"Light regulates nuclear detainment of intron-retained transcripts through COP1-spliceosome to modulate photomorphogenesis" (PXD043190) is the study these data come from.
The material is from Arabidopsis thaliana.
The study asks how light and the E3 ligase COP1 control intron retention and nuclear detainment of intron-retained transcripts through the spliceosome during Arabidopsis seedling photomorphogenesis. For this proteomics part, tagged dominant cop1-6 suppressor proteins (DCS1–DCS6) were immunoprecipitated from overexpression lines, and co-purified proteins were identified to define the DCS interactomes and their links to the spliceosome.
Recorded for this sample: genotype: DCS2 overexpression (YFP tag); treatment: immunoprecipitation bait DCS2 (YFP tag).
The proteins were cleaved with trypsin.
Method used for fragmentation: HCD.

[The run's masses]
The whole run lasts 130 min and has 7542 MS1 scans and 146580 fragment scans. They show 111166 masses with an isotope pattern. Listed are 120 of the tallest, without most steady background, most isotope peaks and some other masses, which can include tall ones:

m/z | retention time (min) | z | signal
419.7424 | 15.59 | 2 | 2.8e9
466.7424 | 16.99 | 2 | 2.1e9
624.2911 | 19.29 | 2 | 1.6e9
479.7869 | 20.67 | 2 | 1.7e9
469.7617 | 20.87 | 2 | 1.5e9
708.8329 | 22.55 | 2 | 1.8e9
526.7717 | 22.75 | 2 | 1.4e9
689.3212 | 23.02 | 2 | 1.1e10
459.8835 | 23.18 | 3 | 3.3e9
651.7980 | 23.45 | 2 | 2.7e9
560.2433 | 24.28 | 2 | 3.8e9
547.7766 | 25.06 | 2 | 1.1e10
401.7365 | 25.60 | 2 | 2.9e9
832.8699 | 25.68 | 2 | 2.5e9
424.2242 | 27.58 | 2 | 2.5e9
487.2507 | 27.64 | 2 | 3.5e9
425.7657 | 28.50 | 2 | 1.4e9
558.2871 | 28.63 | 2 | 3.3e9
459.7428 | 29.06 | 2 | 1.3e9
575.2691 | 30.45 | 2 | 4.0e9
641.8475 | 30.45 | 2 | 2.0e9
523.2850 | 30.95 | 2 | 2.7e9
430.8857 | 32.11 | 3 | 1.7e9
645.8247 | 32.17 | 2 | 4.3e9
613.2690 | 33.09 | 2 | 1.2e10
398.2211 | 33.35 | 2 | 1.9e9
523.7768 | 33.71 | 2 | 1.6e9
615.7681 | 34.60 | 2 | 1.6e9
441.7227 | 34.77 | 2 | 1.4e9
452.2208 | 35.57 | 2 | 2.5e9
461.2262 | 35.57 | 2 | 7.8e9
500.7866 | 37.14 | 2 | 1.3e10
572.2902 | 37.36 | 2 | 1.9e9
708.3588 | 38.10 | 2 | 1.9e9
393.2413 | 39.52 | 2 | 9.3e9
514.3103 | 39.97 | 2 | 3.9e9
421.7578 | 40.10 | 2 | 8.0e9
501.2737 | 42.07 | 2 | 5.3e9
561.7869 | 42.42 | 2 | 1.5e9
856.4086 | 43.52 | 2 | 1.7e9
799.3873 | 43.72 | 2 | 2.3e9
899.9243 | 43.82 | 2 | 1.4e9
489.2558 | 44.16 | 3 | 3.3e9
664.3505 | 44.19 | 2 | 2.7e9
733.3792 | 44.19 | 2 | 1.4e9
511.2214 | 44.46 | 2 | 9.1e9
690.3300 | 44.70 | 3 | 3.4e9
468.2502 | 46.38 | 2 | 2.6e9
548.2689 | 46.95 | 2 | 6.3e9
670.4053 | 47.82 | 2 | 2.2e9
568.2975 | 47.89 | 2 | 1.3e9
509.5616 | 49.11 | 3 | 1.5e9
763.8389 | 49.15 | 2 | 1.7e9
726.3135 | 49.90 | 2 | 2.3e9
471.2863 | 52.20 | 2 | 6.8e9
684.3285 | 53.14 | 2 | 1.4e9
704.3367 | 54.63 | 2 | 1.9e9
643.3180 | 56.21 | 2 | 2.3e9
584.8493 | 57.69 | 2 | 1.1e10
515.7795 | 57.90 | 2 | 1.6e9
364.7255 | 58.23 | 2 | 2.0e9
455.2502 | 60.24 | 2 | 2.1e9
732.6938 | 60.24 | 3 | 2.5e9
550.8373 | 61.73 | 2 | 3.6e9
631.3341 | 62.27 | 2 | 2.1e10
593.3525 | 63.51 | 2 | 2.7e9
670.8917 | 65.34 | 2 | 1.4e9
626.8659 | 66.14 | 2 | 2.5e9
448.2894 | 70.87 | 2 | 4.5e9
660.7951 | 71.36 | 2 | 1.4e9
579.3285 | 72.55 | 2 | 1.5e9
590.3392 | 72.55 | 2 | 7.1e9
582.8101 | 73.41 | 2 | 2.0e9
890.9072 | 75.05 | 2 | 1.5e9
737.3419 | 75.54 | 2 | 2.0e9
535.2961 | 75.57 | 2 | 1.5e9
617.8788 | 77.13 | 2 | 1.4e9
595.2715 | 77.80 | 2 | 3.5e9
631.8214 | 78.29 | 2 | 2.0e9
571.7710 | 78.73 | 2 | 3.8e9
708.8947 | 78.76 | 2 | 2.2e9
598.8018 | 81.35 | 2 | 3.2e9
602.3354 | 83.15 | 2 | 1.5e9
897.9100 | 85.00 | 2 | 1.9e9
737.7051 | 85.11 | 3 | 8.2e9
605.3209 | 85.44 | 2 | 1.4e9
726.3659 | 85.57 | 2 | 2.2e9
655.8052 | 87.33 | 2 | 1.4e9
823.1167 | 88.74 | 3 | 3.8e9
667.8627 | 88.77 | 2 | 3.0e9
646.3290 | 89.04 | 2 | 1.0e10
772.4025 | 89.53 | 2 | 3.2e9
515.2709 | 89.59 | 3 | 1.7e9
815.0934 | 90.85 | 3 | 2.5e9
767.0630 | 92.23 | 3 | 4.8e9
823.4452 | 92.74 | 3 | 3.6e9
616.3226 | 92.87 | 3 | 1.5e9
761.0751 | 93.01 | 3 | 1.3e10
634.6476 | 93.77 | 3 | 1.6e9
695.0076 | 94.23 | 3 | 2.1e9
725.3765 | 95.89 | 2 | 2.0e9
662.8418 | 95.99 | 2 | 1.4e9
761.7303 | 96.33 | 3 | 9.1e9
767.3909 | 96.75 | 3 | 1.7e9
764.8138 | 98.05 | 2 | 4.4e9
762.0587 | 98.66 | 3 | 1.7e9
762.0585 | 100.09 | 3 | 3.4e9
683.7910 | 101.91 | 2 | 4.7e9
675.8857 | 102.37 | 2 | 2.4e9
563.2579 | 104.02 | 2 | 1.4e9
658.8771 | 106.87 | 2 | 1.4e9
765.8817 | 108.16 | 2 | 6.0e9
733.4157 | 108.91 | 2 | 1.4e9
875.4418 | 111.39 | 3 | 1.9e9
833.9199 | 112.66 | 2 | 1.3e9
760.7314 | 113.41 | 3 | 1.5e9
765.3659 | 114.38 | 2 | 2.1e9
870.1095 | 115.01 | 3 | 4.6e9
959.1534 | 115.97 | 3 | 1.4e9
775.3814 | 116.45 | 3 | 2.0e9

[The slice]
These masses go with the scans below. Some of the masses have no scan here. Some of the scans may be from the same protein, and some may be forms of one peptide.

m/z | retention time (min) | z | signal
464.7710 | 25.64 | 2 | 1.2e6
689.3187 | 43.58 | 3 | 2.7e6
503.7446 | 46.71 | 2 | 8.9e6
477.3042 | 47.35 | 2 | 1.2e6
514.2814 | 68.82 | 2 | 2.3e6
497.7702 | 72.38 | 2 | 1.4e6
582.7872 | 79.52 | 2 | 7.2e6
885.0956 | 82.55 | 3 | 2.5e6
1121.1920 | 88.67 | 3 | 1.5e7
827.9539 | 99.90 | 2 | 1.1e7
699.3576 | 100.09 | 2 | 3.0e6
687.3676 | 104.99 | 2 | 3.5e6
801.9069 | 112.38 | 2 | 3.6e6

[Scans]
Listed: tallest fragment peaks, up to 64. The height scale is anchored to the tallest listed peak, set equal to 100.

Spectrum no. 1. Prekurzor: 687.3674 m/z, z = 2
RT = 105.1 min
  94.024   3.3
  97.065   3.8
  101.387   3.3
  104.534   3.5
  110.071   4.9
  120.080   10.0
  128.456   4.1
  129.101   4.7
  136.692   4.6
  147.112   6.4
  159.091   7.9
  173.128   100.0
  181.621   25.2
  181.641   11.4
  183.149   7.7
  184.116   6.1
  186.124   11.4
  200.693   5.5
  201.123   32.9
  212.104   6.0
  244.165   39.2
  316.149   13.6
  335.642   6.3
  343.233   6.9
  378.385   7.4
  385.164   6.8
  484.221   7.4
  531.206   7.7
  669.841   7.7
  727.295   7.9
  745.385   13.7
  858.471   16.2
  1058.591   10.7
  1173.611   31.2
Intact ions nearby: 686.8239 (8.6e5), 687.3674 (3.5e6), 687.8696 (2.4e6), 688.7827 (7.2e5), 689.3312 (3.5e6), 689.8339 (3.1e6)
Candidate peptides:
1) SIDSLIDWTVPK [99%]
Labelled peaks: 173.128 = a2; 244.165 = y2; 201.123 = b2; 1173.611 = y10; 858.471 = y7; 745.385 = y6; 316.149 = b3; 1058.591 = y9; 159.091 = Imm-W; 343.233 = y3; 147.112 = y1; 129.101 = y1-H2O

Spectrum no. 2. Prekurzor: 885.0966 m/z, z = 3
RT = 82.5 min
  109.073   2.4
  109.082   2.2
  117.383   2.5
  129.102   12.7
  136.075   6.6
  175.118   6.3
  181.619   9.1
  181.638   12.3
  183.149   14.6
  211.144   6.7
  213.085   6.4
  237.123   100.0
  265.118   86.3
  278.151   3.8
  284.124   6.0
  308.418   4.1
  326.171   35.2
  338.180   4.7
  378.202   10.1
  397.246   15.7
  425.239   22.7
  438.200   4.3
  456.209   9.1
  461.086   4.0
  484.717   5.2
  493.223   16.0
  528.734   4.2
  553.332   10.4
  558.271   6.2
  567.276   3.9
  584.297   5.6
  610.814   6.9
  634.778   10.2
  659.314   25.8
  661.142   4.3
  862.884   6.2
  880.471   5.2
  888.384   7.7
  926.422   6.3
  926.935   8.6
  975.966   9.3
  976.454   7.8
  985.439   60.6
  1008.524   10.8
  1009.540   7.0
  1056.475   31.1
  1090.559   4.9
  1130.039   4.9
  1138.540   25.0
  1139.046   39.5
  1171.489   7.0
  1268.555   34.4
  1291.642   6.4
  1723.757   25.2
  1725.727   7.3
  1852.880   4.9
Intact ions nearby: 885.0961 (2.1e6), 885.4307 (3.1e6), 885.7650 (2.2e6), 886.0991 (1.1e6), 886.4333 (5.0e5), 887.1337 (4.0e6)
Candidate peptides:
1) TYLPLDVKPTEQPDAPNDTGYYR [99%]
Labelled peaks: 237.123 = a2; 265.118 = b2; 985.439 = y8; 1139.046 = y20 2+ isotope; 326.171 = internal PLD; 1268.555 = y11; 1056.475 = y9; 659.314 = y5; 1723.757 = y15; 1138.540 = y20 2+; 425.239 = internal PLDV; 493.223 = y8 2+; 183.149 = internal LP-CO; 553.332 = internal PLDVK; 634.778 = y11 2+; 378.202 = b3; 975.966 = y17 2+; 456.209 = internal PTEQ; 888.384 = y7; 1171.489 = y10; 211.144 = internal LP; 136.075 = Imm-Y; 213.085 = internal PD; 926.422 = y16 2+; 175.118 = y1; 558.271 = y4; 284.124 = internal PDA; 484.717 = y8-NH3 2+; 1130.039 = y20-NH3 2+; 338.180 = y2; 528.734 = y9 2+

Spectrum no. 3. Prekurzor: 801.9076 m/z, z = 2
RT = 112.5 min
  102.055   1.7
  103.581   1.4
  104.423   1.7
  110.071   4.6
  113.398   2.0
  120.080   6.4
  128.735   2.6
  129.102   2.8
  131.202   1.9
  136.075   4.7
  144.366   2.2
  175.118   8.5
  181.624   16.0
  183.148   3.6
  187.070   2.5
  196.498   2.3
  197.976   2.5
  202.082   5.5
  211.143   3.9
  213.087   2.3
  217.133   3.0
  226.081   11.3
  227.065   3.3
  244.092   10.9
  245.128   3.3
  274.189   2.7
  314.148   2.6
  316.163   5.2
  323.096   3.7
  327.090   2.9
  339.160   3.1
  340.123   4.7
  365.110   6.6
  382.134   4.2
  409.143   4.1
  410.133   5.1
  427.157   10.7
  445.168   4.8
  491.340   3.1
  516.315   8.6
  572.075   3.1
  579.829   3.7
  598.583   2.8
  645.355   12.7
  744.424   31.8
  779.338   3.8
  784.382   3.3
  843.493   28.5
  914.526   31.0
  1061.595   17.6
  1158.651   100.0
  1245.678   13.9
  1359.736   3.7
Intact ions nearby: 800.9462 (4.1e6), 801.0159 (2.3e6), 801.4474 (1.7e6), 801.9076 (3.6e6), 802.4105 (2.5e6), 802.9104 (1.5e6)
Candidate peptides:
1) ENNSPFAVVEELVR [99%]
Labelled peaks: 1158.651 = y10; 744.424 = y6; 914.526 = y8; 843.493 = y7; 1061.595 = y9; 1245.678 = y11; 645.355 = y5; 226.081 = b2-H2O; 244.092 = b2; 427.157 = b4-H2O; 516.315 = y4; 175.118 = y1; 120.080 = Imm-F; 202.082 = internal NS; 316.163 = internal PFA; 445.168 = b4; 340.123 = b3-H2O; 579.829 = y10 2+; 1359.736 = y12; 227.065 = b2-NH3; 245.128 = internal PF; 217.133 = internal PF-CO; 274.189 = y2; 102.055 = a1

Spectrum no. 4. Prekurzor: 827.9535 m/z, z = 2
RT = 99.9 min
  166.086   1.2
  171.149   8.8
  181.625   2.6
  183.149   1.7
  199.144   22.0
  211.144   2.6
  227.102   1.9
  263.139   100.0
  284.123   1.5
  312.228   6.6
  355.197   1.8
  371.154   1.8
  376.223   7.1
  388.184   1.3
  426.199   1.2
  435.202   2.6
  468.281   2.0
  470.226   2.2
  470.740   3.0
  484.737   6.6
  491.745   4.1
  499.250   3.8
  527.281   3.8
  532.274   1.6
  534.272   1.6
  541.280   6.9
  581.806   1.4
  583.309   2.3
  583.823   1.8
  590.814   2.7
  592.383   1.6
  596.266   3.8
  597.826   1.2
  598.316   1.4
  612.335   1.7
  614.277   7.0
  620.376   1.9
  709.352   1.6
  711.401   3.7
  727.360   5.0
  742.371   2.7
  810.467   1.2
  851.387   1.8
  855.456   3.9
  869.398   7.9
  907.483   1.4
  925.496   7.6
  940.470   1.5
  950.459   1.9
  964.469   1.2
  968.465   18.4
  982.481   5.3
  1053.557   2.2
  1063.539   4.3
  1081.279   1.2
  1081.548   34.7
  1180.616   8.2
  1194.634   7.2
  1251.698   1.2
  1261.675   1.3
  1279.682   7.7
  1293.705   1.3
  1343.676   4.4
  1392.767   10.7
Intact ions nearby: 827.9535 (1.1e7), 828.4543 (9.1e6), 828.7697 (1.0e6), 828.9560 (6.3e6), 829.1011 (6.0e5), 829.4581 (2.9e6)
Candidate peptides:
1) VVLPEGSKDPSAVLPF [99%]
Labelled peaks: 263.139 = y2; 199.144 = b2; 1392.767 = b14; 171.149 = a2; 1180.616 = b12; 1279.682 = b13; 925.496 = b9; 376.223 = y3; 614.277 = internal PEGSKD; 312.228 = b3; 1343.676 = y13; 499.250 = internal PEGSK; 590.814 = b12 2+; 211.144 = internal LP; 468.281 = internal PSAVL; 227.102 = internal PE; 355.197 = internal PSAV; 371.154 = internal PEGS; 183.149 = internal LP-CO; 284.123 = internal PEG; 907.483 = b9-H2O; 581.806 = b12-H2O 2+; 1261.675 = b13-H2O; 388.184 = internal GSKD; 810.467 = b8; 1251.698 = a13; 166.086 = y1

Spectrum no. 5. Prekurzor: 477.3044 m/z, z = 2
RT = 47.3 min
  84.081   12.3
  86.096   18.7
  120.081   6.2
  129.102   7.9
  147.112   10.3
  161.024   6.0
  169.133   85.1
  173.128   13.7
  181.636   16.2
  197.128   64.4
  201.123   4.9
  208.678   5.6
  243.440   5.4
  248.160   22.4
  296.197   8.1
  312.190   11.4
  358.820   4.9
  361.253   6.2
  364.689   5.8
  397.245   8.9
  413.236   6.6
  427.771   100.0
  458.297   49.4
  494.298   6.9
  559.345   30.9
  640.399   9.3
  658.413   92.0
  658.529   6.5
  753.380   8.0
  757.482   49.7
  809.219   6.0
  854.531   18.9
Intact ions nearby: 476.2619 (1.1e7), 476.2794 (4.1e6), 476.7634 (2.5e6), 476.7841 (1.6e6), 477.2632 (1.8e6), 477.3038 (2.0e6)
Candidate peptides:
1) VPVVTPITK [99%]
Labelled peaks: 427.771 = y8 2+; 658.413 = y6; 169.133 = a2; 197.128 = b2; 757.482 = y7; 458.297 = y4; 559.345 = y5; 248.160 = y2; 854.531 = y8; 86.096 = Imm-L/I; 173.128 = internal VT-CO; 84.081 = Imm-K-NH3; 312.190 = internal TPI; 147.112 = y1; 640.399 = y6-H2O; 397.245 = internal PVVT; 296.197 = b3; 129.102 = y1-H2O; 494.298 = internal PVVTP; 413.236 = internal TPIT; 201.123 = internal VT

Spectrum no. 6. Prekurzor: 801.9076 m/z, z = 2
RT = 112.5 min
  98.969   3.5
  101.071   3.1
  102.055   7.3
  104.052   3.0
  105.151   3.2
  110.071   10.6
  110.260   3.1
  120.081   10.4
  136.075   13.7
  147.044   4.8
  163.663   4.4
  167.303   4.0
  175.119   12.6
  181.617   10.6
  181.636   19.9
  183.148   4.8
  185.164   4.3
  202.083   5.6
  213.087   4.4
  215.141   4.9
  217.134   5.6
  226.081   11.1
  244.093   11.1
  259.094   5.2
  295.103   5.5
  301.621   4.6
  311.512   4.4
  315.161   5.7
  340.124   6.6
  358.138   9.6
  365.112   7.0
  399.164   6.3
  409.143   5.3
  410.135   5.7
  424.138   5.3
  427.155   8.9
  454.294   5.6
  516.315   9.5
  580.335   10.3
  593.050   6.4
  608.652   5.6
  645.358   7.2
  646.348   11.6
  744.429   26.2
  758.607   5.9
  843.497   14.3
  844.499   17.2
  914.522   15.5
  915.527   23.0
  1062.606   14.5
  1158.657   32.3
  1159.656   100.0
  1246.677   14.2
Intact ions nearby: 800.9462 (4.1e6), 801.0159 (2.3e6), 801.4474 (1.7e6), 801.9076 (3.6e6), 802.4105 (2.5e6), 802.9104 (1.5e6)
The same precursor as scan 3 and at about the same time. The peaks in common include that scan's b2, y1, y4, y5, y6, y7, y8 and y10.
Candidate peptides:
1) ENNSPFAVVEELVR [99%]
Labelled peaks: 1158.657 = y10; 744.429 = y6; 914.522 = y8; 843.497 = y7; 175.119 = y1; 226.081 = b2-H2O; 244.093 = b2; 120.081 = Imm-F; 358.138 = b3; 516.315 = y4; 427.155 = b4-H2O; 102.055 = a1; 645.358 = y5; 340.124 = b3-H2O

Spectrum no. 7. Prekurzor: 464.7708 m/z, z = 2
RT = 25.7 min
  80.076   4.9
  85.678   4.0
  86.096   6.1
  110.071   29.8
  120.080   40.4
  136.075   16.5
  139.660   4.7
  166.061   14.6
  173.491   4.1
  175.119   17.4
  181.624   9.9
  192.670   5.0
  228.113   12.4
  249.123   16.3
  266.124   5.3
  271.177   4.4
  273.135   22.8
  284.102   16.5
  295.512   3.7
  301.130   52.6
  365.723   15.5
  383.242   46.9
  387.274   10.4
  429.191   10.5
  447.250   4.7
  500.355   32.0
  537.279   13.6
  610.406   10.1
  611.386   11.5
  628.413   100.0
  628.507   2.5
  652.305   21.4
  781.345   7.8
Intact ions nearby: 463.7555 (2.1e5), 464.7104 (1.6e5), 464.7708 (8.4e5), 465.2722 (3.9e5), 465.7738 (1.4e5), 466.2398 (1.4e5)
Candidate peptides:
1) YHQLVIR [50%]
2) YHQIVIR [50%]
I/L variants: identical fragment masses.
Labelled peaks, taking the likeliest candidate: 628.413 = y5; 301.130 = b2; 383.242 = y6 2+; 500.355 = y4; 110.071 = Imm-H; 273.135 = a2; 175.119 = y1; 136.075 = Imm-Y; 611.386 = y5-NH3; 429.191 = b3; 387.274 = y3; 86.096 = Imm-L/I; 266.124 = internal HQ; 271.177 = y2-NH3

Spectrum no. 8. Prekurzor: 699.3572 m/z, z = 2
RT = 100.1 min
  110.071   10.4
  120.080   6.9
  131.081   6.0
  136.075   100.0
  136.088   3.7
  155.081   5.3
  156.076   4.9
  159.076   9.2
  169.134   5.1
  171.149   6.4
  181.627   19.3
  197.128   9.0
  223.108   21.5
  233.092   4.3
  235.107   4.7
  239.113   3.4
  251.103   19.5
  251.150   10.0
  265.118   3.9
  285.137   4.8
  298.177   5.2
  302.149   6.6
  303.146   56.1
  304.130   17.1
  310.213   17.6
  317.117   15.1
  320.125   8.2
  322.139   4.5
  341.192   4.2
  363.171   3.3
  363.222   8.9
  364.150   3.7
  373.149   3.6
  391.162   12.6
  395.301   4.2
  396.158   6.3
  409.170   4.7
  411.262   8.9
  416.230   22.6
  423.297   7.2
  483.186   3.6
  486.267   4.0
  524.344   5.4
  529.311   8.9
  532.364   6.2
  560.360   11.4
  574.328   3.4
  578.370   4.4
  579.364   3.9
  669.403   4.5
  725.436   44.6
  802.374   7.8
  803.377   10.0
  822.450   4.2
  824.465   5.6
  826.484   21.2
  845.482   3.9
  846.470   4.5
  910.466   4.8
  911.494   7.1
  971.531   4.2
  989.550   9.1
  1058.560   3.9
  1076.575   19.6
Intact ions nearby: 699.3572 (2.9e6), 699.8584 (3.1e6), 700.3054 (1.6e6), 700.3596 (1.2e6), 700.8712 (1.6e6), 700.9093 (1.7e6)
Candidate peptides:
1) ASYSYTPVIIHF [99%]
Labelled peaks: 136.075 = Imm-Y; 303.146 = y2; 725.436 = y6; 416.230 = y3; 223.108 = internal SY-CO; 826.484 = y7; 1076.575 = y9; 251.103 = internal SY; 310.213 = internal PVI; 304.130 = b3-H2O; 391.162 = b4-H2O; 560.360 = internal PVIIH; 110.071 = Imm-H; 251.150 = internal IH; 159.076 = b2; 989.550 = y8; 197.128 = internal PV; 411.262 = internal TPVI; 363.222 = y6 2+; 529.311 = y4; 423.297 = internal PVII; 120.080 = Imm-F; 131.081 = a2; 298.177 = internal TPV; 169.134 = internal PV-CO; 285.137 = y2-H2O; 409.170 = b4; 322.139 = b3; 233.092 = internal SY-H2O; 971.531 = y8-H2O; 486.267 = y8-H2O 2+; 265.118 = internal YT; 1058.560 = y9-H2O

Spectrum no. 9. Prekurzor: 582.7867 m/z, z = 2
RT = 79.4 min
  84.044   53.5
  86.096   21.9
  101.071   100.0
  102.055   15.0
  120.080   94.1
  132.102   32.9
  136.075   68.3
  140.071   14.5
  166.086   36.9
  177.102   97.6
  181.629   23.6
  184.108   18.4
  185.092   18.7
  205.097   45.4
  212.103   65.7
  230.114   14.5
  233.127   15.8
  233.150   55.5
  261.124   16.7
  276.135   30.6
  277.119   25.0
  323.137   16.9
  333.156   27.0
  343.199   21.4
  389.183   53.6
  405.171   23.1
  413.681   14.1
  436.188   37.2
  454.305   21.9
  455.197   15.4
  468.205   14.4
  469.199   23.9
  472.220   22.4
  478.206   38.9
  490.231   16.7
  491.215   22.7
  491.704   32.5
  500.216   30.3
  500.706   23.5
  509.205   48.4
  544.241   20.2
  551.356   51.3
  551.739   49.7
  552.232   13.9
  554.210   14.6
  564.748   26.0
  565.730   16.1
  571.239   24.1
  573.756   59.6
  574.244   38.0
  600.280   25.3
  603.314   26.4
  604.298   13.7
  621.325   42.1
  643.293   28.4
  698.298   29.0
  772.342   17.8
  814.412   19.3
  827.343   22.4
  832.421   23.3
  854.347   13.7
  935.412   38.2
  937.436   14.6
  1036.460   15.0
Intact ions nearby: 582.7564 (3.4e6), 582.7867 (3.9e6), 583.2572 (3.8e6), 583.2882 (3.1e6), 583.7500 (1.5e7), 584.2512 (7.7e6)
Candidate peptides:
1) GFQPNPYQTL [99%]
Labelled peaks: 101.071 = Imm-Q; 177.102 = a2; 120.080 = Imm-F; 136.075 = Imm-Y; 233.150 = y2; 389.183 = internal PYQ; 84.044 = Imm-Q-NH3; 205.097 = b2; 621.325 = y5; 132.102 = y1; 333.156 = b3; 603.314 = y5-H2O; 600.280 = internal PNPYQ; 832.421 = y7; 472.220 = internal PNPY; 86.096 = Imm-L/I; 343.199 = y3-H2O; 814.412 = y7-H2O; 490.231 = internal PYQT; 604.298 = y5-NH3

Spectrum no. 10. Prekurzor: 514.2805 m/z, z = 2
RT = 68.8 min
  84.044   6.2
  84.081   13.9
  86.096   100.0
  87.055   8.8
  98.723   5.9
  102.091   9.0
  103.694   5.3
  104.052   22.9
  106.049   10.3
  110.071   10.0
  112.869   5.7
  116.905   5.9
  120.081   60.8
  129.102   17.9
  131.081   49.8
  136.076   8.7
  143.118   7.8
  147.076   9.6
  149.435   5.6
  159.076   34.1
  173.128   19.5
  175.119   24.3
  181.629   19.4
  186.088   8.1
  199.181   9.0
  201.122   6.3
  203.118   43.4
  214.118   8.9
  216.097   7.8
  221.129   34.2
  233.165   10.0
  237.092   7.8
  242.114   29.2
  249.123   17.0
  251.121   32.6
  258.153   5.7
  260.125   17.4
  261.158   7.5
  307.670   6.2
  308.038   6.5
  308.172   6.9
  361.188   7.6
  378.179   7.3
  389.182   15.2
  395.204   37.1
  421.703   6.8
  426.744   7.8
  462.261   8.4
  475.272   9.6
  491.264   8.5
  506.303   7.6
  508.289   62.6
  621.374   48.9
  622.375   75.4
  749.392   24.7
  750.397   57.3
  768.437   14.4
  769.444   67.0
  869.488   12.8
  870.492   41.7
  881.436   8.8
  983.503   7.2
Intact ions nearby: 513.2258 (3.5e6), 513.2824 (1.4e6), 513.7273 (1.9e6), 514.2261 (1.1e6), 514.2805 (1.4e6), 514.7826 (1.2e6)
Candidate peptides:
1) SATFIIGYR [99%]
Labelled peaks: 86.096 = Imm-L/I; 508.289 = y4; 120.081 = Imm-F; 131.081 = a2; 621.374 = y5; 395.204 = y3; 221.129 = internal TF-CO; 159.076 = b2; 242.114 = b3-H2O; 175.119 = y1; 260.125 = b3; 249.123 = internal TF; 389.182 = b4-H2O; 768.437 = y6; 869.488 = y7; 233.165 = internal FI-CO; 136.076 = Imm-Y; 491.264 = y4-NH3; 261.158 = internal FI; 378.179 = y3-NH3

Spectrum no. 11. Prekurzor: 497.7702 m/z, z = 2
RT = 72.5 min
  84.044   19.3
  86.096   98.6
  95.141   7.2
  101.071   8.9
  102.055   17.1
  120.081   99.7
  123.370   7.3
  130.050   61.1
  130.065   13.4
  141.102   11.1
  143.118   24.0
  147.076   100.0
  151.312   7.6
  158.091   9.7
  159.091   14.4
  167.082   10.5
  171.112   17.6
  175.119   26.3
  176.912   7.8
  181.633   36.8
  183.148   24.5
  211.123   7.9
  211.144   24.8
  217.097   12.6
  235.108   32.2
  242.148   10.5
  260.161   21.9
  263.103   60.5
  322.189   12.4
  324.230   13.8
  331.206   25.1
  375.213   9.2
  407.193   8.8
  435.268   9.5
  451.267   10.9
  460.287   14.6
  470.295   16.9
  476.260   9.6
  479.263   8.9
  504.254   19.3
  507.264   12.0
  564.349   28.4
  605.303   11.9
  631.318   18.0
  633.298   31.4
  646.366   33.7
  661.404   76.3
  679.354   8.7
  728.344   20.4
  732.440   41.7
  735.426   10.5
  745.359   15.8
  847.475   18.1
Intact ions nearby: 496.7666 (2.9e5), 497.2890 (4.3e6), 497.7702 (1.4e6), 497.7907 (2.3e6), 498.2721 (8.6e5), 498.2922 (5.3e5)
Candidate peptides:
1) FDAPLIYR [99%]
Labelled peaks: 120.081 = Imm-F; 86.096 = Imm-L/I; 661.404 = y5; 263.103 = b2; 732.440 = y6; 235.108 = a2; 564.349 = y4; 175.119 = y1; 331.206 = y5 2+; 211.144 = internal PL; 183.148 = internal PL-CO; 847.475 = y7; 324.230 = internal PLI; 451.267 = y3; 158.091 = y1-NH3

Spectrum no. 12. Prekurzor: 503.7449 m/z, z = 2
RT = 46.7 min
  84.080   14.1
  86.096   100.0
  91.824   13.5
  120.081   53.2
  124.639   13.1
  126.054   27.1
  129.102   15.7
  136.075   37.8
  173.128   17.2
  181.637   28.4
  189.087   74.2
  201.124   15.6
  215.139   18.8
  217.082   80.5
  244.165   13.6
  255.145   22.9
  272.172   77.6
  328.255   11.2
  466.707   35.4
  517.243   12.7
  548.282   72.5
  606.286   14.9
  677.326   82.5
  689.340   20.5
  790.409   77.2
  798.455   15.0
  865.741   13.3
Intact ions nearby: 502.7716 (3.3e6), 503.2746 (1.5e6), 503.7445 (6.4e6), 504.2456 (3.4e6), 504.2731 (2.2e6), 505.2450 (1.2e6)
Candidate peptides:
1) SELEFEPR [99%]
Labelled peaks: 86.096 = Imm-L/I; 677.326 = y5; 217.082 = b2; 272.172 = y2; 790.409 = y6; 189.087 = a2; 548.282 = y4; 120.081 = Imm-F; 255.145 = y2-NH3

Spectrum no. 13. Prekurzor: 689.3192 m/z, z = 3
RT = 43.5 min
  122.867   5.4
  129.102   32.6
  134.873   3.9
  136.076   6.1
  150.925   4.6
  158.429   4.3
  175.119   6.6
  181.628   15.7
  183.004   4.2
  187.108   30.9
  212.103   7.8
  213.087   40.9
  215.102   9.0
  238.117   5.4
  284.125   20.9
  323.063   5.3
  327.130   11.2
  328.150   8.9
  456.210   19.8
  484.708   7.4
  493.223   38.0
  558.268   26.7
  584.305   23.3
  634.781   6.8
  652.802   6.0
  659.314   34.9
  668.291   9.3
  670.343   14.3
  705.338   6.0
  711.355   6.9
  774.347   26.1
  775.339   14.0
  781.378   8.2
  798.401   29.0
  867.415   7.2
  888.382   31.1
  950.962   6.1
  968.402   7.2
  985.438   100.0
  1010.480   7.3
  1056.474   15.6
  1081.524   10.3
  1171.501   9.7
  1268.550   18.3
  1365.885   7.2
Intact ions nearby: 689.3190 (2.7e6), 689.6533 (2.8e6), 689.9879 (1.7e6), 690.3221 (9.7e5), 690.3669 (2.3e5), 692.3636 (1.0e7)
Compared with scan 2, the neutral mass is about 587.33 Da lighter. Recurring here: that scan's y5, y7, y8, y8 2+, y9, y10, y11 and y11 2+.
Candidate peptides:
1) DVKPTEQPDAPNDTGYYR [99%]
Labelled peaks: 985.438 = y8; 213.087 = internal PD; 493.223 = y8 2+; 659.314 = y5; 888.382 = y7; 187.108 = a2; 798.401 = b7; 558.268 = y4; 774.347 = y6; 284.125 = internal PDA; 456.210 = internal PTEQ; 1268.550 = y11; 1056.474 = y9; 670.343 = b6; 327.130 = internal PND; 1081.524 = b10; 1171.501 = y10; 668.291 = internal PTEQPD; 215.102 = b2; 328.150 = internal PTE; 781.378 = b7-NH3; 212.103 = internal PN; 484.708 = y8-NH3 2+; 1010.480 = b9; 968.402 = y8-NH3; 634.781 = y11 2+; 175.119 = y1; 136.076 = Imm-Y

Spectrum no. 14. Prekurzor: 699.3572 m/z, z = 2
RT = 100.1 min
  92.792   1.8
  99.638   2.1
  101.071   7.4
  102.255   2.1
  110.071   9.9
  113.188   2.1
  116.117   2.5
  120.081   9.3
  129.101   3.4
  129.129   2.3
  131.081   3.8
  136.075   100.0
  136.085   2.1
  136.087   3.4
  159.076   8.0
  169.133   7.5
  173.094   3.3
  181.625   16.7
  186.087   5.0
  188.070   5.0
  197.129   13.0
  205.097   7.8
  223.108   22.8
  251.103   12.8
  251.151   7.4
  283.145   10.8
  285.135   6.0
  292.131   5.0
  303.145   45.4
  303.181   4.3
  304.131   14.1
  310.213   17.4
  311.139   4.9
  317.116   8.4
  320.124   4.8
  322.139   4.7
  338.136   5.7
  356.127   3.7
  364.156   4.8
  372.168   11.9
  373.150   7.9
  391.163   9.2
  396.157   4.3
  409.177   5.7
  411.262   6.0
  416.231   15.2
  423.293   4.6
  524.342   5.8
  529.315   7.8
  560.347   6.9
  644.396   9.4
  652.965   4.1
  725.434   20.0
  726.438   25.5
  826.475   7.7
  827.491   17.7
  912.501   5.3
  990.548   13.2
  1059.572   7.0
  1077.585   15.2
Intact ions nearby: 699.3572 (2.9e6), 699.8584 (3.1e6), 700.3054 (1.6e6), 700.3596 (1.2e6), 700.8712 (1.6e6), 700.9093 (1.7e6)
Same precursor as scan 8 and at about the same time. Shared peaks include that scan's b2, b3, b4, y2, y3, y4, y6 and y7.
Candidate peptides:
1) ASYSYTPVIIHF [99%]
Labelled peaks: 136.075 = Imm-Y; 303.145 = y2; 223.108 = internal SY-CO; 725.434 = y6; 310.213 = internal PVI; 416.231 = y3; 304.131 = b3-H2O; 197.129 = internal PV; 251.103 = internal SY; 110.071 = Imm-H; 120.081 = Imm-F; 391.163 = b4-H2O; 159.076 = b2; 529.315 = y4; 826.475 = y7; 169.133 = internal PV-CO; 251.151 = internal IH; 411.262 = internal TPVI; 285.135 = y2-H2O; 338.136 = internal SYS; 409.177 = b4; 320.124 = internal SYS-H2O; 322.139 = b3; 131.081 = a2

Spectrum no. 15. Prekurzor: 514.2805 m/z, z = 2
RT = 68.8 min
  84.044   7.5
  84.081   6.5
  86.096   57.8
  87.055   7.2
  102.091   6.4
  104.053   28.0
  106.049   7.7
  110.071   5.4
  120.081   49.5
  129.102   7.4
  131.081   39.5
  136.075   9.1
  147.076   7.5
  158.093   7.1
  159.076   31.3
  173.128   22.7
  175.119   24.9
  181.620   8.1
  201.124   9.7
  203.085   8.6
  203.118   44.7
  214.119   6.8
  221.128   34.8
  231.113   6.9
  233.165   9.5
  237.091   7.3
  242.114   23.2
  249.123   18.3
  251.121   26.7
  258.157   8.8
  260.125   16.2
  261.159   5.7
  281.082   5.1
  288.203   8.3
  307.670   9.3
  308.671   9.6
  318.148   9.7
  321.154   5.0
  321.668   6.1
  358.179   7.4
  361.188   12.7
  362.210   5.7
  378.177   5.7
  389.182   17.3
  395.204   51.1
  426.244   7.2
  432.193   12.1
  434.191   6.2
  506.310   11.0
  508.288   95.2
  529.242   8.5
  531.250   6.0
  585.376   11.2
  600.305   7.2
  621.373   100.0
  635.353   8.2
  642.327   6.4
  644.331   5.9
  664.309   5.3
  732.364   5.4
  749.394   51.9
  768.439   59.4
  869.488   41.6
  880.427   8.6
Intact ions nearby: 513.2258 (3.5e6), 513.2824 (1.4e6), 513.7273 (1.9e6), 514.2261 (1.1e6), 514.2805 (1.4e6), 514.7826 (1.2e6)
Same precursor as scan 10 and at about the same time. Recurring here: scan 10's b2, b3, y1, y3, y4, y5, y6 and y7.
Candidate peptides:
1) SATFIIGYR [99%]
Labelled peaks: 621.373 = y5; 508.288 = y4; 768.439 = y6; 86.096 = Imm-L/I; 395.204 = y3; 120.081 = Imm-F; 869.488 = y7; 131.081 = a2; 221.128 = internal TF-CO; 159.076 = b2; 175.119 = y1; 242.114 = b3-H2O; 249.123 = internal TF; 389.182 = b4-H2O; 260.125 = b3; 233.165 = internal FI-CO; 136.075 = Imm-Y; 426.244 = y7-H2O 2+; 158.093 = y1-NH3; 231.113 = internal TF-H2O; 261.159 = internal FI; 378.177 = y3-NH3; 362.210 = internal TFI; 321.154 = y2-NH3

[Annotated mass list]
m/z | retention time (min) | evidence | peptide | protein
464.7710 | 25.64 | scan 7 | YHQLVIR (I or L uncertain) | PIP1-3 (or a close relative)
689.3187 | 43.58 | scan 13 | DVKPTEQPDAPNDTGYYR | OST1B
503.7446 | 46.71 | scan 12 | SELEFEPR | OST1B
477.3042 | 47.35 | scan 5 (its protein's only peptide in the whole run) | VPVVTPITK | RIBA3 (rests on one peptide)
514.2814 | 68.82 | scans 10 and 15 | SATFIIGYR | OST1B
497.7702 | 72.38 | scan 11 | FDAPLIYR | AAE5 (or a close relative)
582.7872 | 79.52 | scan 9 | GFQPNPYQTL | PIP1-3
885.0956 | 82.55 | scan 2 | TYLPLDVKPTEQPDAPNDTGYYR | OST1B
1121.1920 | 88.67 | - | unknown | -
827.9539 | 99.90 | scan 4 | VVLPEGSKDPSAVLPF | OST1B
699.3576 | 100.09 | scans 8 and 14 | ASYSYTPVIIHF | OST1B
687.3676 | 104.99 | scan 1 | SIDSLIDWTVPK | AAE5
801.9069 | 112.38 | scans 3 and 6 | ENNSPFAVVEELVR | OST1B

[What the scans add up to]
- Scans 1 and 11: 2 peptides of Probable acyl-activating enzyme 5, peroxisomal (AAE5, Q9FFE6). These scans cover residues 214-225 and 260-267 of its 552 residues. 1 of the peptides could also come from a close relative.
- Scans 2, 3, 4, 6, 8, 10, 12, 13, 14 and 15: 7 peptides of Dolichyl-diphosphooligosaccharide--protein glycosyltransferase subunit 1B (OST1B, Q9ZUA0). These scans cover residues 90-112, 205-230, 311-318, 326-334 and 371-386 of its 464 residues.
- Scans 7 and 9: 2 peptides of Aquaporin PIP1-3 (PIP1-3, Q08733). These scans cover residues 152-161 and 272-278 of its 286 residues. 1 of the peptides could also come from a close relative.